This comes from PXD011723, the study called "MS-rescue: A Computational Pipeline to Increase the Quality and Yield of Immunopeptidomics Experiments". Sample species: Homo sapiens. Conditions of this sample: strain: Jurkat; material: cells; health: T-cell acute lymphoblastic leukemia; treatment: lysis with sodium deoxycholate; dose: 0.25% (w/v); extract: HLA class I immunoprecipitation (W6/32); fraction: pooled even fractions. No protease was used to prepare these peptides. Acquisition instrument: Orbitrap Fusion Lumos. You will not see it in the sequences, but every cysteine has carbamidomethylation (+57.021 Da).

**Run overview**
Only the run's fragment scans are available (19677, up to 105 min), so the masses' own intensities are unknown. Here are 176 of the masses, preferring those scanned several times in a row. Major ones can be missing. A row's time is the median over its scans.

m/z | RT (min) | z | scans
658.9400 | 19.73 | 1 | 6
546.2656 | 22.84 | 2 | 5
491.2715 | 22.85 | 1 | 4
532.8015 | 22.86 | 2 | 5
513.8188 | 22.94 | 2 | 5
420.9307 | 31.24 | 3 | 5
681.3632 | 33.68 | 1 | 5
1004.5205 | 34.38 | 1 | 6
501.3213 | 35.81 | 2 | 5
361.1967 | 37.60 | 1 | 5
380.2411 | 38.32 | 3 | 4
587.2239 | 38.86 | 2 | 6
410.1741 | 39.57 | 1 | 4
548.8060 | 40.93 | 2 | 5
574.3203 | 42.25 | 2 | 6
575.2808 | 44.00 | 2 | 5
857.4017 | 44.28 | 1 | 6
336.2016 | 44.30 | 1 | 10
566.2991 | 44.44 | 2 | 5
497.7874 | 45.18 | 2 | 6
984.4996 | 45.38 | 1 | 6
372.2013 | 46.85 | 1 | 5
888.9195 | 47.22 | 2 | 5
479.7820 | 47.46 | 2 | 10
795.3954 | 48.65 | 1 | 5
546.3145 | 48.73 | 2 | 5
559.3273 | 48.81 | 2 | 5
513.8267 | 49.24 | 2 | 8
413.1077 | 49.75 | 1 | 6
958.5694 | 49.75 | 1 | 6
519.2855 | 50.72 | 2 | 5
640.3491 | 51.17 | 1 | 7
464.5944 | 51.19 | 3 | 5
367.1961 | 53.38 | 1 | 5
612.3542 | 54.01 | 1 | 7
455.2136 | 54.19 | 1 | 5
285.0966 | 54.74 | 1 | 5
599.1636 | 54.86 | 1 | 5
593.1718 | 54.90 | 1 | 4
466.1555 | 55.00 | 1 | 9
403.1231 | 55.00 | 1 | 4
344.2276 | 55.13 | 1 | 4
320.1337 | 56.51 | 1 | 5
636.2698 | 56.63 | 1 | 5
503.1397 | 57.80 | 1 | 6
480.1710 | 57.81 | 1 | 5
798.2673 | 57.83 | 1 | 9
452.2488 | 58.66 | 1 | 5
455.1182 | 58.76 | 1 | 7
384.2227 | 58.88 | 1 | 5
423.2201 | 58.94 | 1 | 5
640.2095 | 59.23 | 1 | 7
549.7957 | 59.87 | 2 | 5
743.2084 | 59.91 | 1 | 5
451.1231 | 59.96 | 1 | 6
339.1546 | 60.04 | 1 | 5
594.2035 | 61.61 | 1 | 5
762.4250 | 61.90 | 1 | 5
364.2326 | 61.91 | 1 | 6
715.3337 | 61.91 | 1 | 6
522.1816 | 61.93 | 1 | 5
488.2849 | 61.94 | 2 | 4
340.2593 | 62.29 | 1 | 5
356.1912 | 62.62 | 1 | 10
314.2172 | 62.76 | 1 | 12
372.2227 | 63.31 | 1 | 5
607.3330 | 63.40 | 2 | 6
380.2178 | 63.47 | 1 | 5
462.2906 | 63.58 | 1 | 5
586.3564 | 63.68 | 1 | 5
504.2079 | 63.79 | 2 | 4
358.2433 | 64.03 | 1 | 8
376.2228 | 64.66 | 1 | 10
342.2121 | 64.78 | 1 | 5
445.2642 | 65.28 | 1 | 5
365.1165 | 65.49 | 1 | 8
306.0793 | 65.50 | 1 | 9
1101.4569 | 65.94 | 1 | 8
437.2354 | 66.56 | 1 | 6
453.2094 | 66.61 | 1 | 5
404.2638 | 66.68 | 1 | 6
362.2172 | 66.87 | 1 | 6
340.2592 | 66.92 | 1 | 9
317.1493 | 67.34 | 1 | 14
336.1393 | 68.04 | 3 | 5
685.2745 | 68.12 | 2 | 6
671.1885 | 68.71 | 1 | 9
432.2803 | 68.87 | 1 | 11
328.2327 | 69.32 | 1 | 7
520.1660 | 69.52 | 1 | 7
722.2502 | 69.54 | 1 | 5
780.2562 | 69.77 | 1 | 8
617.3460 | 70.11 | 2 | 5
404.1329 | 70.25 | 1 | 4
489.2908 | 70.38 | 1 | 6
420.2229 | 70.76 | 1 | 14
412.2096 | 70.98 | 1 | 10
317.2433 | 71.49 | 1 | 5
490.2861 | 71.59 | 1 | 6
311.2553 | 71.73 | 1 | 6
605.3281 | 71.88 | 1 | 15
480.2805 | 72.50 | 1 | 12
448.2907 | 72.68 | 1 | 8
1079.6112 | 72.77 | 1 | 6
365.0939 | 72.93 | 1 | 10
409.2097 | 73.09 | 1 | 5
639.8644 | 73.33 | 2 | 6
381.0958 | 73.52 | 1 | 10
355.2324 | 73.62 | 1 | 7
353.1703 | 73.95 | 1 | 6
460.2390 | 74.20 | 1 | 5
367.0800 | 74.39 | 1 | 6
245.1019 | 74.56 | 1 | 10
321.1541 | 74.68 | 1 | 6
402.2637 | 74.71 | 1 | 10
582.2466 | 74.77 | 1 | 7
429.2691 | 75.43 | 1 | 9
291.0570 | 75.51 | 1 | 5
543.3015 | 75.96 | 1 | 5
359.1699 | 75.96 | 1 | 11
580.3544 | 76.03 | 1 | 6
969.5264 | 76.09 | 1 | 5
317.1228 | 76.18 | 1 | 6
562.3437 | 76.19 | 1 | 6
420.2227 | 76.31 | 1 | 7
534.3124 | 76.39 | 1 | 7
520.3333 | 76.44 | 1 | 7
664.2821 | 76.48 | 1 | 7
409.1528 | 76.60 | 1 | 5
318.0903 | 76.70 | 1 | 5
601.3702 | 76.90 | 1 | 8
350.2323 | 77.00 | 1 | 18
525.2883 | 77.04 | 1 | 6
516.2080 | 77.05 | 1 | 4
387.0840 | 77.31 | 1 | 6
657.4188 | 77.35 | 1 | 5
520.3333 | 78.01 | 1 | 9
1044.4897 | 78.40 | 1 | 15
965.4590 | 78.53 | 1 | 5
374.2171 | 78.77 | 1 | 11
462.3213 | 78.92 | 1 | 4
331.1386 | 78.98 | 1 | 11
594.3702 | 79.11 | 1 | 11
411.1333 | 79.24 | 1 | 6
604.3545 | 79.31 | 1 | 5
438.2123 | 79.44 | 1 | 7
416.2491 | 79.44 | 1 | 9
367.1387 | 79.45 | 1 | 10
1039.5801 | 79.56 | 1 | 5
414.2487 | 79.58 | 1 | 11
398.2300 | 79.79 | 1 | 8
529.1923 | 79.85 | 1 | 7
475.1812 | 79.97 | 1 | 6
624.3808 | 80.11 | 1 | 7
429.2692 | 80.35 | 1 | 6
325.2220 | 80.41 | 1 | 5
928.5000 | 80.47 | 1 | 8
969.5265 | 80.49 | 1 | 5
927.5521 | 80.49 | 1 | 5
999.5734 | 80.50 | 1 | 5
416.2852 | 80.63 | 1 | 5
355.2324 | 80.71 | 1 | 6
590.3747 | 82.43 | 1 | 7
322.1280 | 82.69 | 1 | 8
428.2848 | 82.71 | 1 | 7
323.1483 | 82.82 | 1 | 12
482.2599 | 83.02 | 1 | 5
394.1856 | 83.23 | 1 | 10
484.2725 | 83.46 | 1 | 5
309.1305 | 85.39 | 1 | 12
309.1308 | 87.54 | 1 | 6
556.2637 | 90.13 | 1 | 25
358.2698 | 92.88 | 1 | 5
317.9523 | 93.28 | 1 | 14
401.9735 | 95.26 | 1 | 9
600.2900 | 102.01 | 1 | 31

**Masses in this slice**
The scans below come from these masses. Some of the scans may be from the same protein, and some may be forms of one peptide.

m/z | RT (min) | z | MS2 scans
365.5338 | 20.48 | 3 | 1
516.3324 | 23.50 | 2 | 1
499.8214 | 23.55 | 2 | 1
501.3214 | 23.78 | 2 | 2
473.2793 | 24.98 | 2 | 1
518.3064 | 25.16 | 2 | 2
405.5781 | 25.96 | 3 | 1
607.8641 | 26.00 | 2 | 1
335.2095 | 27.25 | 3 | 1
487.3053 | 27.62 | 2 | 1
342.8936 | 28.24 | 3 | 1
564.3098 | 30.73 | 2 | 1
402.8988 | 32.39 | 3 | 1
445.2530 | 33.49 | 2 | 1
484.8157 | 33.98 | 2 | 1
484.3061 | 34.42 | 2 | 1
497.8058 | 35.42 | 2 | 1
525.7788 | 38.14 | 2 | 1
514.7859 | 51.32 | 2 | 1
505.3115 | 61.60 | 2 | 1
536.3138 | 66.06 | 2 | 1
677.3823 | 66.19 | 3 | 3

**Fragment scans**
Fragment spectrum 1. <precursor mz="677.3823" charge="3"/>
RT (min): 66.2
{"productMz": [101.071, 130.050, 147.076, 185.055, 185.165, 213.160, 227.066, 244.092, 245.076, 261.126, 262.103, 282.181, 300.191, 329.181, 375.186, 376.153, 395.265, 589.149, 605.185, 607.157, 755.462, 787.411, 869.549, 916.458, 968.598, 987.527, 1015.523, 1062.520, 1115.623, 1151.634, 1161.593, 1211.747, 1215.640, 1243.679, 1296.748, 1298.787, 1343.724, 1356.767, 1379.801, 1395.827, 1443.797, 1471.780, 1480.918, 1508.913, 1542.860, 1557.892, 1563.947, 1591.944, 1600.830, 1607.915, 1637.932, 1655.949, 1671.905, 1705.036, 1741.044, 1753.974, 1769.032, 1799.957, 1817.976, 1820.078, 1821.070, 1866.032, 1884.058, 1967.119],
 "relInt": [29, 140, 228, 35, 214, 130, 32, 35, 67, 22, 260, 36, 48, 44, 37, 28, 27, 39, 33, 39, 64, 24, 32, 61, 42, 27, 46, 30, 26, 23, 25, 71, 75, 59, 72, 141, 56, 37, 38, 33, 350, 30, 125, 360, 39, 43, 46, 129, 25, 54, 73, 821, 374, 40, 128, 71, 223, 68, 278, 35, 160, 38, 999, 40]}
Leading candidate: LVSIQKSIVSRSPIM[Oxidation]IDQ
Match confidence: almost certain
Peaks accounted for: 147.076: y1 +Q, 262.103: y2 +D, 375.186: y3 +I, 1062.520: y9, 1161.593: y10 +V, 1817.976: y16, 213.160: b2 +LV, 300.191: b3 +S, 869.549: b8, 1211.747: b11 +VSR, 1298.787: b12 +S, 1395.827: b13 +P, 1508.913: b14 +I, 1655.949: b15 +M[Oxidation], 1769.032: b16 +I, 1884.058: b17 +D, 130.050: y1-NH3, 244.092: y2-H2O, 245.076: y2-NH3, 1471.780: y13-H2O, 1600.830: y14-NH3, 1753.974: y16-CH4SO, 1799.957: y16-H2O, 282.181: b3-H2O, 395.265: b4-H2O, 1591.944: b15-CH4SO, 1637.932: b15-H2O, 1705.036: b16-CH4SO, 1866.032: b17-H2O, 185.165: a2, 1480.918: a14, 1741.044: a16, 261.126: internal IM[Oxidation], 329.181: internal SIQ, 376.153: internal M[Oxidation]ID, 101.071: immonium Q

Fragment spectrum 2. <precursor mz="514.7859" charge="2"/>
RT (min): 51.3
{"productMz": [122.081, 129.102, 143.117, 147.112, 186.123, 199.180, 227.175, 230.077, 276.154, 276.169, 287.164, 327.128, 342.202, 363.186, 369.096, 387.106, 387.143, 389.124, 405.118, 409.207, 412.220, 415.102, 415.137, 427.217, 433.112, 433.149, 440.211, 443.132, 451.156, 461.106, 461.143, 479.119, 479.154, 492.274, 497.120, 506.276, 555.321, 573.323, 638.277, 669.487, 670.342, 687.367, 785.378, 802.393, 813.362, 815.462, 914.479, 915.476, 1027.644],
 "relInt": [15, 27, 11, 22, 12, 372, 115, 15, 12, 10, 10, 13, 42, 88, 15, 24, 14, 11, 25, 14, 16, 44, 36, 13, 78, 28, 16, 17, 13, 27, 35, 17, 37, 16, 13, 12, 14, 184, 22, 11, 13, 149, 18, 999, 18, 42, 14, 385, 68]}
Leading candidate: LLDNPISEK
Match confidence: almost certain
Peaks accounted for: 147.112: y1 +K, 276.154: y2 +E, 363.186: y3 +S, 573.323: y5 +PI, 287.164: y5(2+), 687.367: y6 +N, 802.393: y7 +D, 915.476: y8 +L, 227.175: b2 +LL, 342.202: b3 +D, 129.102: y1-H2O, 670.342: y6-NH3, 199.180: a2, 506.276: parent-NH3(2+), 230.077: internal DN, 327.128: internal DNP, 412.220: internal NPIS, 427.217: internal PISE, 440.211: internal LDNP

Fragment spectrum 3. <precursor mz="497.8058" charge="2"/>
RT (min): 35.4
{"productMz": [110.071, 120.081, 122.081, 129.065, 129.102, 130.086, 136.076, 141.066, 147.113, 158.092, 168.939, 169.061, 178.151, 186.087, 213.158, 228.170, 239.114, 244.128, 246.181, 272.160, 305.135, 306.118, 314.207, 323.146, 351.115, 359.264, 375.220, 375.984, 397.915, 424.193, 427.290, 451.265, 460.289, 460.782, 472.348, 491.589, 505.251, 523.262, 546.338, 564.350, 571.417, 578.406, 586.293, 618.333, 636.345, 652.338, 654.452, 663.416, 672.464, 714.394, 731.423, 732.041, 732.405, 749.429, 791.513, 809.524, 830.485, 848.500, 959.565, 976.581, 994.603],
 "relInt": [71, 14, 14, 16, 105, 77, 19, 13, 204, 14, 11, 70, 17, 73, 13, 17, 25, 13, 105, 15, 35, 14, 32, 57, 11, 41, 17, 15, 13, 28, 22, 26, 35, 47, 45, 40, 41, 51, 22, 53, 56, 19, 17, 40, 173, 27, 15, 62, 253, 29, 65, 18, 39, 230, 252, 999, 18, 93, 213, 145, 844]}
Leading candidate: GQHTVLLVK
Match confidence: almost certain
Peaks accounted for: 147.113: y1 +K, 246.181: y2 +V, 359.264: y3 +L, 472.348: y4 +L, 571.417: y5 +V, 672.464: y6 +T, 809.524: y7 +H, 186.087: b2 +GQ, 323.146: b3 +H, 424.193: b4 +T, 523.262: b5 +V, 636.345: b6 +L, 749.429: b7 +L, 375.220: b7(2+), 848.500: b8 +V, 129.102: y1-H2O, 130.086: y1-NH3, 228.170: y2-H2O, 654.452: y6-H2O, 791.513: y7-H2O, 460.289: y8-H2O(2+), 460.782: y8-NH3(2+), 169.061: b2-NH3, 305.135: b3-H2O, 306.118: b3-NH3, 505.251: b5-H2O, 618.333: b6-H2O, 731.423: b7-H2O, 732.405: b7-NH3, 830.485: b8-H2O, 158.092: a2, 994.603: parent, 213.158: internal VL, 239.114: internal HT, 314.207: internal TVL, 427.290: internal TVLL, 451.265: internal HTVL, 110.071: immonium H

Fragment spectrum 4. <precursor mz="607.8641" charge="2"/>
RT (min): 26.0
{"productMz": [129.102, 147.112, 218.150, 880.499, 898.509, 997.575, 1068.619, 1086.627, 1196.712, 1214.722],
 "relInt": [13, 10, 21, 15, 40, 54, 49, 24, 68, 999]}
Leading candidate: AVRNISKEVAK
Match confidence: highly likely
Peaks accounted for: 147.112: y1 +K, 218.150: y2 +A, 898.509: b8, 997.575: b9 +V, 1068.619: b10 +A, 129.102: y1-H2O, 880.499: b8-H2O, 1214.722: parent

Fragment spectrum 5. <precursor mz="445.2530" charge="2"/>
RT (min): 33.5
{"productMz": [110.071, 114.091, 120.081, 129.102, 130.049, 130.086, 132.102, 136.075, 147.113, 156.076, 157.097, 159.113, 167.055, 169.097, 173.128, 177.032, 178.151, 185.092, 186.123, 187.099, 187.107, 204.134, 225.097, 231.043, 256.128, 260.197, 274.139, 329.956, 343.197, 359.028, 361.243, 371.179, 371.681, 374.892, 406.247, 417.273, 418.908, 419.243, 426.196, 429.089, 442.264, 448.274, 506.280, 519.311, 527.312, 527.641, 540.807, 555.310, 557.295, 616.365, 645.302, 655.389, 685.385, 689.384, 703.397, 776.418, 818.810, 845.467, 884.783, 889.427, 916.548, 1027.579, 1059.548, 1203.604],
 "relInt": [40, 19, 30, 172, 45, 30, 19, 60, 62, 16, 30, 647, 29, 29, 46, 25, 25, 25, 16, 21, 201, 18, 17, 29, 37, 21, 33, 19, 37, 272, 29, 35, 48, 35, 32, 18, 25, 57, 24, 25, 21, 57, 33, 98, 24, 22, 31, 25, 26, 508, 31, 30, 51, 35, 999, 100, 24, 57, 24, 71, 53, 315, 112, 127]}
Leading candidate: SVSPASTLK
Match confidence: almost certain
Peaks accounted for: 147.113: y1 +K, 260.197: y2 +L, 361.243: y3 +T, 448.274: y4 +S, 519.311: y5 +A, 616.365: y6 +P, 703.397: y7 +S, 187.107: b2 +SV, 274.139: b3 +S, 129.102: y1-H2O, 130.086: y1-NH3, 685.385: y7-H2O, 343.197: y7-H2O(2+), 169.097: b2-H2O, 256.128: b3-H2O, 159.113: a2, 157.097: internal SP-CO, 185.092: internal SP

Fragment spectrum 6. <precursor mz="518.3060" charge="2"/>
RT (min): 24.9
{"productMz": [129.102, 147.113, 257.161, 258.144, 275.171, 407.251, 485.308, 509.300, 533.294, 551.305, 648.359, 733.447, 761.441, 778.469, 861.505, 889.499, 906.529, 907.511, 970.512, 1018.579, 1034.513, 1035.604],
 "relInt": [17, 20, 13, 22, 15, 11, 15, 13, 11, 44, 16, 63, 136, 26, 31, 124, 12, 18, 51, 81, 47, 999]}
Leading candidate: RIHGSPLQK
Match confidence: almost certain
Peaks accounted for: 147.113: y1 +K, 275.171: y2 +Q, 485.308: y4 +PL, 407.251: b3 +RIH, 551.305: b5 +GS, 648.359: b6 +P, 761.441: b7 +L, 889.499: b8 +Q, 129.102: y1-H2O, 257.161: y2-H2O, 258.144: y2-NH3, 533.294: b5-H2O, 733.447: a7, 861.505: a8, 509.300: parent-H2O(2+), 1035.604: parent

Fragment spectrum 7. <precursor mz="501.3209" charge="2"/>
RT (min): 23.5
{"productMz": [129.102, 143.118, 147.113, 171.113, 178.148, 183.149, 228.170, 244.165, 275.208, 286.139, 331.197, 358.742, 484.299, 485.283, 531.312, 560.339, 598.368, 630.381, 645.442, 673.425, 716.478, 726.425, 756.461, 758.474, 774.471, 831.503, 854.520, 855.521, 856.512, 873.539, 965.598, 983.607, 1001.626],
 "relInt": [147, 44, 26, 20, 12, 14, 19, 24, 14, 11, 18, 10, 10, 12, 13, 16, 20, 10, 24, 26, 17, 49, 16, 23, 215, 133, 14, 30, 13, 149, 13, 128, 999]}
Leading candidate: KVTLTKSPK
Match confidence: almost certain
Peaks accounted for: 147.113: y1 +K, 244.165: y2 +P, 331.197: y3 +S, 560.339: y5 +TK, 673.425: y6 +L, 774.471: y7 +T, 873.539: y8 +V, 228.170: b2 +KV, 758.474: b7, 855.521: b8 +P, 129.102: y1-H2O, 756.461: y7-H2O, 856.512: y8-NH3
Another precursor seems to contribute: AVDATLRKK (2+, m/z 501.31): 171.113: b2, 275.208: y2, 286.139: b3, 645.442: y5, 716.478: y6, 831.503: y7

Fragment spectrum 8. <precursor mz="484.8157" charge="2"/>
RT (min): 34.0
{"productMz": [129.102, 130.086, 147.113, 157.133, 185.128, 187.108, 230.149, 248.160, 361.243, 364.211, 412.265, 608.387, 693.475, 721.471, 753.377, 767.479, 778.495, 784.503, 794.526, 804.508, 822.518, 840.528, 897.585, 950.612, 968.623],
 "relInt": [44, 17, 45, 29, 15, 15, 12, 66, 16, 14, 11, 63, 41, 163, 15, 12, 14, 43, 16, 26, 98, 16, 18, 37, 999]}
Leading candidate: ALARPVLTK
Match confidence: almost certain
Peaks accounted for: 147.113: y1 +K, 248.160: y2 +T, 361.243: y3 +L, 784.503: y7, 897.585: y8 +L, 185.128: b2 +AL, 412.265: b4 +AR, 608.387: b6 +PV, 721.471: b7 +L, 822.518: b8 +T, 129.102: y1-H2O, 130.086: y1-NH3, 230.149: y2-H2O, 767.479: y7-NH3, 804.508: b8-H2O, 157.133: a2, 693.475: a7, 794.526: a8, 968.623: parent

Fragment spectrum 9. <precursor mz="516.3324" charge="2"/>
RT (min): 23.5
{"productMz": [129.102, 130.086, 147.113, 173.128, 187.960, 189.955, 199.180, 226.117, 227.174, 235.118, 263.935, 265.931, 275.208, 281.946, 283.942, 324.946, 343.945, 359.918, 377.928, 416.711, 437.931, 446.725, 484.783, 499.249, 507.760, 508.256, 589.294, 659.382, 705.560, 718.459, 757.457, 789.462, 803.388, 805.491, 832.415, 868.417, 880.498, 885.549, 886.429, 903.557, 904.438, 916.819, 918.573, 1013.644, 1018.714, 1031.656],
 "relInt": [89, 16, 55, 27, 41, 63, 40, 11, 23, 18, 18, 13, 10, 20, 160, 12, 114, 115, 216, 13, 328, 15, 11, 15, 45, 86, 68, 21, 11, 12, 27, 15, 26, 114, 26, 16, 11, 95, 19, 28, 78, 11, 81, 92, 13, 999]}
Leading candidate: ILSSRTVKK
Match confidence: highly likely
Peaks accounted for: 147.113: y1 +K, 275.208: y2 +K, 718.459: y6, 805.491: y7 +S, 918.573: y8 +L, 227.174: b2 +IL, 757.457: b7, 885.549: b8 +K, 129.102: y1-H2O, 130.086: y1-NH3, 199.180: a2, 1031.656: parent

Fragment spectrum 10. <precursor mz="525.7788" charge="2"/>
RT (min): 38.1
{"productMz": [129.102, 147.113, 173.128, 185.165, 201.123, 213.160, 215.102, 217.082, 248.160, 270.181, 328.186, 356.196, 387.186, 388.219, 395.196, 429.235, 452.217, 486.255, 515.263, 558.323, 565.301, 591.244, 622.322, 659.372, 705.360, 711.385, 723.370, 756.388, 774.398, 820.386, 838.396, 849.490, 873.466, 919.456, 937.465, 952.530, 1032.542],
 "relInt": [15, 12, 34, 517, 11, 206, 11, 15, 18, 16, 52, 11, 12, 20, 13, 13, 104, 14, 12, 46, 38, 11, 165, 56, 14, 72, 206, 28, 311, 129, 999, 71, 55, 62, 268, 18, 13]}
Leading candidate: IVDTGIGM[Oxidation]TK
Match confidence: about even
Also possible: LVDTGIGM[Oxidation]TK [about even]
These differ only by I and L, which have the same mass.
Peaks accounted for, assuming the first: 147.113: y1 +K, 248.160: y2 +T, 395.196: y3 +M[Oxidation], 452.217: y4 +G, 565.301: y5 +I, 622.322: y6 +G, 723.370: y7 +T, 838.396: y8 +D, 937.465: y9 +V, 213.160: b2 +IV, 328.186: b3 +D, 429.235: b4 +T, 486.255: b5 +G, 129.102: y1-H2O, 388.219: y4-CH4SO, 558.323: y6-CH4SO, 659.372: y7-CH4SO, 705.360: y7-H2O, 774.398: y8-CH4SO, 820.386: y8-H2O, 873.466: y9-CH4SO, 919.456: y9-H2O, 185.165: a2, 215.102: internal VD, 217.082: internal DT, 387.186: internal DTGI

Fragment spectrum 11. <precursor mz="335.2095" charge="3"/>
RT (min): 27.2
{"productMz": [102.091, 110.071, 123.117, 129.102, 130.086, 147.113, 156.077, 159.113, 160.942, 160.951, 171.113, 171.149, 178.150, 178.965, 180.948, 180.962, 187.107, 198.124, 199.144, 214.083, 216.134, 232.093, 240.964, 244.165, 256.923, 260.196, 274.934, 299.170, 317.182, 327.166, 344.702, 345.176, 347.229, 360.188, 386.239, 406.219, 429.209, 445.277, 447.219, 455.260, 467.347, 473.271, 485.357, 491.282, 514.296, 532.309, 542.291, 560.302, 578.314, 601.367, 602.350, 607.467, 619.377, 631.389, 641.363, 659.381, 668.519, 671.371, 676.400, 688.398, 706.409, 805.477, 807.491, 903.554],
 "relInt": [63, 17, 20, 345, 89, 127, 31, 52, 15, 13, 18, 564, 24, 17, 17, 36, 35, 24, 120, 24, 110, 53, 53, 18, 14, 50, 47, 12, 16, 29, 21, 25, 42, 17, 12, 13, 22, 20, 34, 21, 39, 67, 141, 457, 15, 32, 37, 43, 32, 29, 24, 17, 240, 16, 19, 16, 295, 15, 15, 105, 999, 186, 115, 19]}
Leading candidate: VVVSKSGSLK
Match confidence: almost certain
Peaks accounted for: 147.113: y1 +K, 260.196: y2 +L, 347.229: y3 +S, 491.282: y5 +SG, 619.377: y6 +K, 706.409: y7 +S, 805.477: y8 +V, 199.144: b2 +VV, 129.102: y1-H2O, 130.086: y1-NH3, 386.239: y4-H2O, 473.271: y5-H2O, 601.367: y6-H2O, 602.350: y6-NH3, 688.398: y7-H2O, 344.702: y7-H2O(2+), 171.149: a2, 159.113: internal VS-CO, 187.107: internal VS, 198.124: internal SK-H2O, 214.083: internal SGS-H2O, 216.134: internal SK, 232.093: internal SGS, 345.176: internal SGSL, 360.188: internal SKSG

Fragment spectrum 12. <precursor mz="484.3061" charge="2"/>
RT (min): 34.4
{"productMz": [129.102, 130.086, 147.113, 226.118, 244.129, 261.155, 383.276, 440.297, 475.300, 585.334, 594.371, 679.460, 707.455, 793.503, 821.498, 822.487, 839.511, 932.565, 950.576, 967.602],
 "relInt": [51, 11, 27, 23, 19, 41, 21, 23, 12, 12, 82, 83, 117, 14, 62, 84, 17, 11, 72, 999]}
Leading candidate: RILGPGLNK
Match confidence: almost certain
Peaks accounted for: 147.113: y1 +K, 261.155: y2 +N, 585.334: y6, 383.276: b3 +RIL, 440.297: b4 +G, 594.371: b6 +PG, 707.455: b7 +L, 821.498: b8 +N, 129.102: y1-H2O, 130.086: y1-NH3, 244.129: y2-NH3, 679.460: a7, 793.503: a8, 475.300: parent-H2O(2+), 967.602: parent

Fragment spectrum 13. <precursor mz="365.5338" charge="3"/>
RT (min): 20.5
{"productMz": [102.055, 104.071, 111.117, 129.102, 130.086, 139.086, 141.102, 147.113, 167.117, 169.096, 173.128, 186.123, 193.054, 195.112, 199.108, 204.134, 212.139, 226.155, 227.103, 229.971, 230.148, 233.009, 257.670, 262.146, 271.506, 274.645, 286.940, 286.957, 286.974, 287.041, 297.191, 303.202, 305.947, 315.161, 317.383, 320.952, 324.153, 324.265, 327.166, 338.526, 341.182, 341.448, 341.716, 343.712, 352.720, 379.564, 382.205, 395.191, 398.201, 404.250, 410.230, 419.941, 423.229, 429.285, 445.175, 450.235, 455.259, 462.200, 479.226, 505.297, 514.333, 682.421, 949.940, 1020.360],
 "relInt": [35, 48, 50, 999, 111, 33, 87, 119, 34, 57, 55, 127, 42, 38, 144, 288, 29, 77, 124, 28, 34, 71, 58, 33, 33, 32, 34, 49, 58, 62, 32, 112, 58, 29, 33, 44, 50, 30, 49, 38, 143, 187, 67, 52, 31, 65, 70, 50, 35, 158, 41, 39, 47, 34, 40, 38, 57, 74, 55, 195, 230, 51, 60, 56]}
Leading candidate: KM[Oxidation]DAKTTVGK
Match confidence: almost certain
Peaks accounted for: 147.113: y1 +K, 204.134: y2 +G, 303.202: y3 +V, 404.250: y4 +T, 505.297: y5 +T, 352.720: y7(2+) +AK, 410.230: y8(2+) +D, 462.200: b4, 129.102: y1-H2O, 130.086: y1-NH3, 186.123: y2-H2O, 343.712: y7-H2O(2+), 212.139: b2-CH4SO, 327.166: b3-CH4SO, 398.201: b4-CH4SO, 445.175: b4-NH3

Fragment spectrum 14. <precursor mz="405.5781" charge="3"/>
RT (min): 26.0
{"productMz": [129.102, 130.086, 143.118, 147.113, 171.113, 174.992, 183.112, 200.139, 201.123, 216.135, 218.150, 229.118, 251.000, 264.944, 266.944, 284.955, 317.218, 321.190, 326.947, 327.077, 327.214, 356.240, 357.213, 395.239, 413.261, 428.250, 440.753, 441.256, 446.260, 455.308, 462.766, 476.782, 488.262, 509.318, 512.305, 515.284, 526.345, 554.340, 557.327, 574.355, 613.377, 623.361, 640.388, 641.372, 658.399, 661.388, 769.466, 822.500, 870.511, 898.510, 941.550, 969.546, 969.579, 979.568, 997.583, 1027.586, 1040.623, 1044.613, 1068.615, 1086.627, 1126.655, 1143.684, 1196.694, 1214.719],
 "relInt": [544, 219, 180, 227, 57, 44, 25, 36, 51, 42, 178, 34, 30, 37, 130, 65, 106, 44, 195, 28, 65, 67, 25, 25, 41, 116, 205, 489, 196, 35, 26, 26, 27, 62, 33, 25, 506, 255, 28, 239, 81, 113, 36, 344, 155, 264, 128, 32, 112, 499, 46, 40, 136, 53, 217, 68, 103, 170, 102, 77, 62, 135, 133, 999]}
Same neutral mass as scan 4, in a different charge state and at about the same time. The peaks in common include that scan's b8, b9, b10, y1 and y2.
Leading candidate: AVRNISKEVAK
Match confidence: almost certain
Peaks accounted for: 147.113: y1 +K, 218.150: y2 +A, 317.218: y3 +V, 446.260: y4 +E, 574.355: y5 +K, 661.388: y6 +S, 1044.613: y9 +RNI, 1143.684: y10 +V, 171.113: b2 +AV, 327.214: b3 +R, 441.256: b4 +N, 554.340: b5 +I, 641.372: b6 +S, 321.190: b6(2+), 769.466: b7 +K, 898.510: b8 +E, 997.583: b9 +V, 1068.615: b10 +A, 129.102: y1-H2O, 130.086: y1-NH3, 200.139: y2-H2O, 201.123: y2-NH3, 428.250: y4-H2O, 557.327: y5-NH3, 870.511: y8-H2O, 1027.586: y9-NH3, 1126.655: y10-NH3, 623.361: b6-H2O, 440.753: b8-H2O(2+), 979.568: b9-H2O, 143.118: a2, 413.261: a4, 526.345: a5, 613.377: a6, 969.579: a9, 1040.623: a10, 1214.719: parent, 216.135: internal SK, 229.118: internal EV, 357.213: internal KEV

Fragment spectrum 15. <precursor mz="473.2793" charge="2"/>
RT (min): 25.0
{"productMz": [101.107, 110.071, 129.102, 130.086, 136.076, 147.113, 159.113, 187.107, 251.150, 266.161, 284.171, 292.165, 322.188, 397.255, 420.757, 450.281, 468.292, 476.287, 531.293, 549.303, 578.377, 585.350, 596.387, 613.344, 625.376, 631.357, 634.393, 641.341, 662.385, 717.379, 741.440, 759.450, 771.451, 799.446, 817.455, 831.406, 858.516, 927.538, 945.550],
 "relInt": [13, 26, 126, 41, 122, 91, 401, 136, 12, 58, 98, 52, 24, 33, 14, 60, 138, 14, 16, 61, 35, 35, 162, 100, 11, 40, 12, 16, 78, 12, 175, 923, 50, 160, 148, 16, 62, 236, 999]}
Leading candidate: SVYKAIHK
Match confidence: almost certain
Peaks accounted for: 147.113: y1 +K, 284.171: y2 +H, 397.255: y3 +I, 468.292: y4 +A, 596.387: y5 +K, 759.450: y6 +Y, 858.516: y7 +V, 187.107: b2 +SV, 549.303: b5 +YKA, 662.385: b6 +I, 799.446: b7 +H, 129.102: y1-H2O, 130.086: y1-NH3, 266.161: y2-H2O, 450.281: y4-H2O, 531.293: b5-H2O, 159.113: a2, 634.393: a6, 771.451: a7, 945.550: parent, 251.150: internal IH, 292.165: internal YK, 322.188: internal AIH, 476.287: internal YKAI, 101.107: immonium K, 110.071: immonium H, 136.076: immonium Y

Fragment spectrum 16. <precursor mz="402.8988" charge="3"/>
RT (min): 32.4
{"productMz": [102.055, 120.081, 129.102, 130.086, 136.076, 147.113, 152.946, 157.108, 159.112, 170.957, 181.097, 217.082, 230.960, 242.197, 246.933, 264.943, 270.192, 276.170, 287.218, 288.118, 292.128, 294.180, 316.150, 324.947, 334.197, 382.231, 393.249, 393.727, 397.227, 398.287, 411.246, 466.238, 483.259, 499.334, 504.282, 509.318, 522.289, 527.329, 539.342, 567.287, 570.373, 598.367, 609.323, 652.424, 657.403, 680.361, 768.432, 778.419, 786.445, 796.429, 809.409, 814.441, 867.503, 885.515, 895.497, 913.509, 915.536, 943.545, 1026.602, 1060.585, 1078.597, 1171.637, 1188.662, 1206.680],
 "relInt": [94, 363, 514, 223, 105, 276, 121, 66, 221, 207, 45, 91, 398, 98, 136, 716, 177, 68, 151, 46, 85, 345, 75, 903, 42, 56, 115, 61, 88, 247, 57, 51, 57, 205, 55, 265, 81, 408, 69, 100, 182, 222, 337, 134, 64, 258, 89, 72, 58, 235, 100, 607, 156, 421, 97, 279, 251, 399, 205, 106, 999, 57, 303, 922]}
Leading candidate: RLKEASEVFK
Match confidence: almost certain
Peaks accounted for: 147.113: y1 +K, 294.180: y2 +F, 393.249: y3 +V, 522.289: y4 +E, 609.323: y5 +S, 680.361: y6 +A, 809.409: y7 +E, 270.192: b2 +RL, 398.287: b3 +K, 527.329: b4 +E, 598.367: b5 +A, 814.441: b7 +SE, 913.509: b8 +V, 1060.585: b9 +F, 129.102: y1-H2O, 130.086: y1-NH3, 276.170: y2-H2O, 504.282: y4-H2O, 509.318: b4-H2O, 334.197: b6-H2O(2+), 796.429: b7-H2O, 895.497: b8-H2O, 242.197: a2, 499.334: a4, 570.373: a5, 786.445: a7, 885.515: a8, 397.227: parent-NH3(3+), 1206.680: parent, 288.118: internal EAS, 316.150: internal SEV, 102.055: immonium E, 120.081: immonium F

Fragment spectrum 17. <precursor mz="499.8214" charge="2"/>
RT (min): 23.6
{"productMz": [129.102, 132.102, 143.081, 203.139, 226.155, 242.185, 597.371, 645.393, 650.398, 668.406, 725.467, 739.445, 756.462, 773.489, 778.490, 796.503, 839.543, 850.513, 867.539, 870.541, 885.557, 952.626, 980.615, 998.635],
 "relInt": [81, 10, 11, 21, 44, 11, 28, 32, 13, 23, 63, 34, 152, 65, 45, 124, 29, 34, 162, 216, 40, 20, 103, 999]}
Leading candidate: KPKATAKAAL
Match confidence: almost certain
Peaks accounted for: 132.102: y1 +L, 203.139: y2 +A, 645.393: y7, 773.489: y8 +K, 870.541: y9 +P, 226.155: b2 +KP, 597.371: b6, 725.467: b7 +K, 796.503: b8 +A, 867.539: b9 +A, 756.462: y8-NH3, 778.490: b8-H2O, 850.513: b9-NH3, 839.543: a9, 998.635: parent, 143.081: internal AA

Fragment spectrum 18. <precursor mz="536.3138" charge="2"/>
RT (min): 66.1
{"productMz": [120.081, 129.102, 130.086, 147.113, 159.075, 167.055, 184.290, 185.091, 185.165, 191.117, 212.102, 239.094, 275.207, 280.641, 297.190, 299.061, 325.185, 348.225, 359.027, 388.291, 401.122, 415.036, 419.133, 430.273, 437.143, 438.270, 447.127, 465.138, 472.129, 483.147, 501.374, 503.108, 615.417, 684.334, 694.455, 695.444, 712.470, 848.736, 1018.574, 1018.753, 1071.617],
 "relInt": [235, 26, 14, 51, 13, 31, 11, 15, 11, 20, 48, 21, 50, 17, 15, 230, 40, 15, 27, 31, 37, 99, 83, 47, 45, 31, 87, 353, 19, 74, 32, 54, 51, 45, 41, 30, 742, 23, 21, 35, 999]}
Leading candidate: [Gln->pyro-Glu]-QTFPNILKK
Match confidence: almost certain
Peaks accounted for: 147.113: y1 +K, 275.207: y2 +K, 388.291: y3 +L, 501.374: y4 +I, 615.417: y5 +N, 712.470: y6 +P, 430.273: y7(2+) +F, 684.334: b6, 129.102: y1-H2O, 130.086: y1-NH3, 695.444: y6-NH3, 348.225: y6-NH3(2+), 185.091: a2, 1071.617: parent, 325.185: internal PNI, 438.270: internal PNIL, 120.081: immonium F

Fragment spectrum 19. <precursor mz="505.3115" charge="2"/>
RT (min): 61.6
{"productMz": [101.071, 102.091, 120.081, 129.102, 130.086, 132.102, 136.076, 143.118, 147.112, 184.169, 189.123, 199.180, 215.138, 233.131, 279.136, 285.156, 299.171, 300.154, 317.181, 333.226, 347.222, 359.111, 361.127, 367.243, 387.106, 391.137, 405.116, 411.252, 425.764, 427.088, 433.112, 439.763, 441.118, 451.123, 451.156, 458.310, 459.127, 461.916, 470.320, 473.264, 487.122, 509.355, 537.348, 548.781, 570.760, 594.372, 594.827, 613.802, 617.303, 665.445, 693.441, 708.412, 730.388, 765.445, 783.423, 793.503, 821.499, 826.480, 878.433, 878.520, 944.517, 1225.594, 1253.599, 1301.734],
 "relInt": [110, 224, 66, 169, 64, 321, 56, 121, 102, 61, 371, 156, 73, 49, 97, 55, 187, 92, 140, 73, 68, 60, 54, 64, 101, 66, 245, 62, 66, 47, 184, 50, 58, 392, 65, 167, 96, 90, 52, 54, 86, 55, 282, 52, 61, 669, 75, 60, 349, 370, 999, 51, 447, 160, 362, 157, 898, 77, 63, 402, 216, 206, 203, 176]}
Leading candidate: RPIGIGVQGL
Match confidence: almost certain
Peaks accounted for: 132.102: y1 +L, 189.123: y2 +G, 317.181: y3 +Q, 367.243: b3 +RPI, 537.348: b5 +GI, 594.372: b6 +G, 693.441: b7 +V, 347.222: b7(2+), 821.499: b8 +Q, 411.252: b8(2+), 878.520: b9 +G, 439.763: b9(2+), 299.171: y3-H2O, 300.154: y3-NH3, 509.355: a5, 665.445: a7, 793.503: a8, 285.156: internal GVQ, 101.071: immonium Q

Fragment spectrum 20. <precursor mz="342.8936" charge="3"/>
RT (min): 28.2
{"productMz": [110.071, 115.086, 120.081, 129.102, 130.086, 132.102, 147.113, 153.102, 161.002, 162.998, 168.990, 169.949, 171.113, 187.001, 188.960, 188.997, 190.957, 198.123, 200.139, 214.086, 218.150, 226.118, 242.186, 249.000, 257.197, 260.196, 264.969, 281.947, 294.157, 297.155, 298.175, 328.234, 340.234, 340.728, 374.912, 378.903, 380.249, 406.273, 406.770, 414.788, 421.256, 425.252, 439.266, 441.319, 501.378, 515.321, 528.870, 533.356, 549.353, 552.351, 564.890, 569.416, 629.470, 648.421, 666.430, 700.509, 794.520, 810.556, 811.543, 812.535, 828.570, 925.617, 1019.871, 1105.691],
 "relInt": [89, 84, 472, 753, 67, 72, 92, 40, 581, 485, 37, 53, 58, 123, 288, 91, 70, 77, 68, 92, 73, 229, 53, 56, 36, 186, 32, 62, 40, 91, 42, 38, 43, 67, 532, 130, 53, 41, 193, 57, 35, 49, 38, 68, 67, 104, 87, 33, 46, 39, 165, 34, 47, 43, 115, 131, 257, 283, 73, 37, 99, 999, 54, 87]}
Leading candidate: TPQAKKIKL
Match confidence: almost certain
Peaks accounted for: 132.102: y1 +L, 260.196: y2 +K, 501.378: y4 +KI, 629.470: y5 +K, 700.509: y6 +A, 828.570: y7 +Q, 414.788: y7(2+), 925.617: y8 +P, 242.186: y2-H2O, 811.543: y7-NH3, 406.273: y7-NH3(2+), 171.113: a2, 297.155: internal PQA, 328.234: internal AKK, 425.252: internal PQAK, 441.319: internal AKKI, 666.430: internal PQAKKI

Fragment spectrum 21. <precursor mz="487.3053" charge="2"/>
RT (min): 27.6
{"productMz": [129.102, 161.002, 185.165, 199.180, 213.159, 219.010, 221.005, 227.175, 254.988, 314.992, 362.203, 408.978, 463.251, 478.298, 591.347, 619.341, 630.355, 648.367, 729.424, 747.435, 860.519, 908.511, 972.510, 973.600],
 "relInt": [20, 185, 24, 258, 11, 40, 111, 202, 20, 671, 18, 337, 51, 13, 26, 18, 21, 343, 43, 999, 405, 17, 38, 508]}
Leading candidate: ILVGKTGTGK
Match confidence: almost certain
Peaks accounted for: 362.203: y4, 463.251: y5 +T, 591.347: y6 +K, 648.367: y7 +G, 747.435: y8 +V, 860.519: y9 +L, 227.175: b2 +IL, 129.102: y1-H2O, 630.355: y7-H2O, 729.424: y8-H2O, 199.180: a2, 478.298: parent-H2O(2+), 973.600: parent, 185.165: internal LV-CO, 213.159: internal LV

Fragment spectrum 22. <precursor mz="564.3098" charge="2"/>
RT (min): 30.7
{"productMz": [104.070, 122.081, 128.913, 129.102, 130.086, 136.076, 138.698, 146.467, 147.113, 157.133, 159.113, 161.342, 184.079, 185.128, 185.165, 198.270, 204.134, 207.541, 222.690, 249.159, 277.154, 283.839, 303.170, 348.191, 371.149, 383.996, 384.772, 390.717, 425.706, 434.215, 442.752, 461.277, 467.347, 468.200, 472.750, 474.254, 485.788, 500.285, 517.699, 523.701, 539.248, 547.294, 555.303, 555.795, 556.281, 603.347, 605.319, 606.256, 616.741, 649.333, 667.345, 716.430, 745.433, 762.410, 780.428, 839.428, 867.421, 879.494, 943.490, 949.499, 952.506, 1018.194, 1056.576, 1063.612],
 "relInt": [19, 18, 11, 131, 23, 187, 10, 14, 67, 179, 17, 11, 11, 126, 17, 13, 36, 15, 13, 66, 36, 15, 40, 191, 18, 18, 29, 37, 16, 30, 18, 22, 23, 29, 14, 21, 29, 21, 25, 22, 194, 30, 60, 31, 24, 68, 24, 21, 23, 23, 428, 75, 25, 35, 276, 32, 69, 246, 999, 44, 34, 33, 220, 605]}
Leading candidate: ALYIKSTM[Oxidation]GK
Match confidence: almost certain
Peaks accounted for: 147.113: y1 +K, 204.134: y2 +G, 539.248: y5 +STM[Oxidation], 667.345: y6 +K, 780.428: y7 +I, 390.717: y7(2+), 943.490: y8 +Y, 1056.576: y9 +L, 185.128: b2 +AL, 348.191: b3 +Y, 461.277: b4 +I, 129.102: y1-H2O, 130.086: y1-NH3, 603.347: y6-CH4SO, 649.333: y6-H2O, 716.430: y7-CH4SO, 762.410: y7-H2O, 879.494: y8-CH4SO, 157.133: a2, 555.303: parent-H2O(2+), 555.795: parent-NH3(2+), 249.159: internal LY-CO, 277.154: internal LY, 136.076: immonium Y

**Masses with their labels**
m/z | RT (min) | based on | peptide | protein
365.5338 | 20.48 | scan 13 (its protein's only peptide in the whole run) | KM[Oxidation]DAKTTVGK | FNBP1L (rests on one peptide)
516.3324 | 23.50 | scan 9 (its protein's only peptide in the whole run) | ILSSRTVKK | CHD9 (rests on one peptide)
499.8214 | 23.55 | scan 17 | KPKATAKAAL | NOLC1
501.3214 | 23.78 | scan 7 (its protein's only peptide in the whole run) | KVTLTKSPK | MAP4K1 (rests on one peptide)
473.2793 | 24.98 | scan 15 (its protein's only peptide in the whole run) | SVYKAIHK | STK4 (rests on one peptide)
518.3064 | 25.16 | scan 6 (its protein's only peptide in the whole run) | RIHGSPLQK | MPHOSPH10 (rests on one peptide)
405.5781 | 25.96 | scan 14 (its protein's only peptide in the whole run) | AVRNISKEVAK | ATP23 (rests on one peptide)
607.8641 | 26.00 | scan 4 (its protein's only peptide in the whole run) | AVRNISKEVAK | ATP23 (rests on one peptide)
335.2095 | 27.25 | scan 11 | VVVSKSGSLK | NOLC1
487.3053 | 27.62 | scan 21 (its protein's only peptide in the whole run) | ILVGKTGTGK | GIMAP2 (rests on one peptide)
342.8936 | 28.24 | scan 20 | TPQAKKIKL | NOLC1
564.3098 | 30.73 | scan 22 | ALYIKSTM[Oxidation]GK | RPL10A
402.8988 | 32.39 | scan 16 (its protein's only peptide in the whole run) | RLKEASEVFK | NAA16 (rests on one peptide)
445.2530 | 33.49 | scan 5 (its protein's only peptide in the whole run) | SVSPASTLK | CEP68 (rests on one peptide)
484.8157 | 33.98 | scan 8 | ALARPVLTK | CHTOP
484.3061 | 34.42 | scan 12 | RILGPGLNK | RPL10A
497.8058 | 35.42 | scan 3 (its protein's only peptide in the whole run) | GQHTVLLVK | RCC1 (rests on one peptide)
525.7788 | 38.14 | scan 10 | IVDTGIGM[Oxidation]TK (I or L uncertain) | HSP90AA1 (or a close relative)
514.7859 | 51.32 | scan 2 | LLDNPISEK | KNL1
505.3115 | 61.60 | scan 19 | RPIGIGVQGL | RRM1
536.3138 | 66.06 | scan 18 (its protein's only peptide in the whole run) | [Gln->pyro-Glu]-QTFPNILKK | PLEKHM3 (rests on one peptide)
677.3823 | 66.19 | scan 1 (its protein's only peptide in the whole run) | LVSIQKSIVSRSPIM[Oxidation]IDQ | FSIP2 (rests on one peptide)

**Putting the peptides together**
- Scans 11, 17 and 20: 3 peptides of Nucleolar and coiled-body phosphoprotein 1 (NOLC1, Q14978). These scans cover residues 446-455, 575-584 and 597-605 of its 699 residues.
- Scans 12 and 22: 2 peptides of Large ribosomal subunit protein uL1 (RPL10A, P62906). These scans cover residues 122-130 and 203-212 of its 217 residues.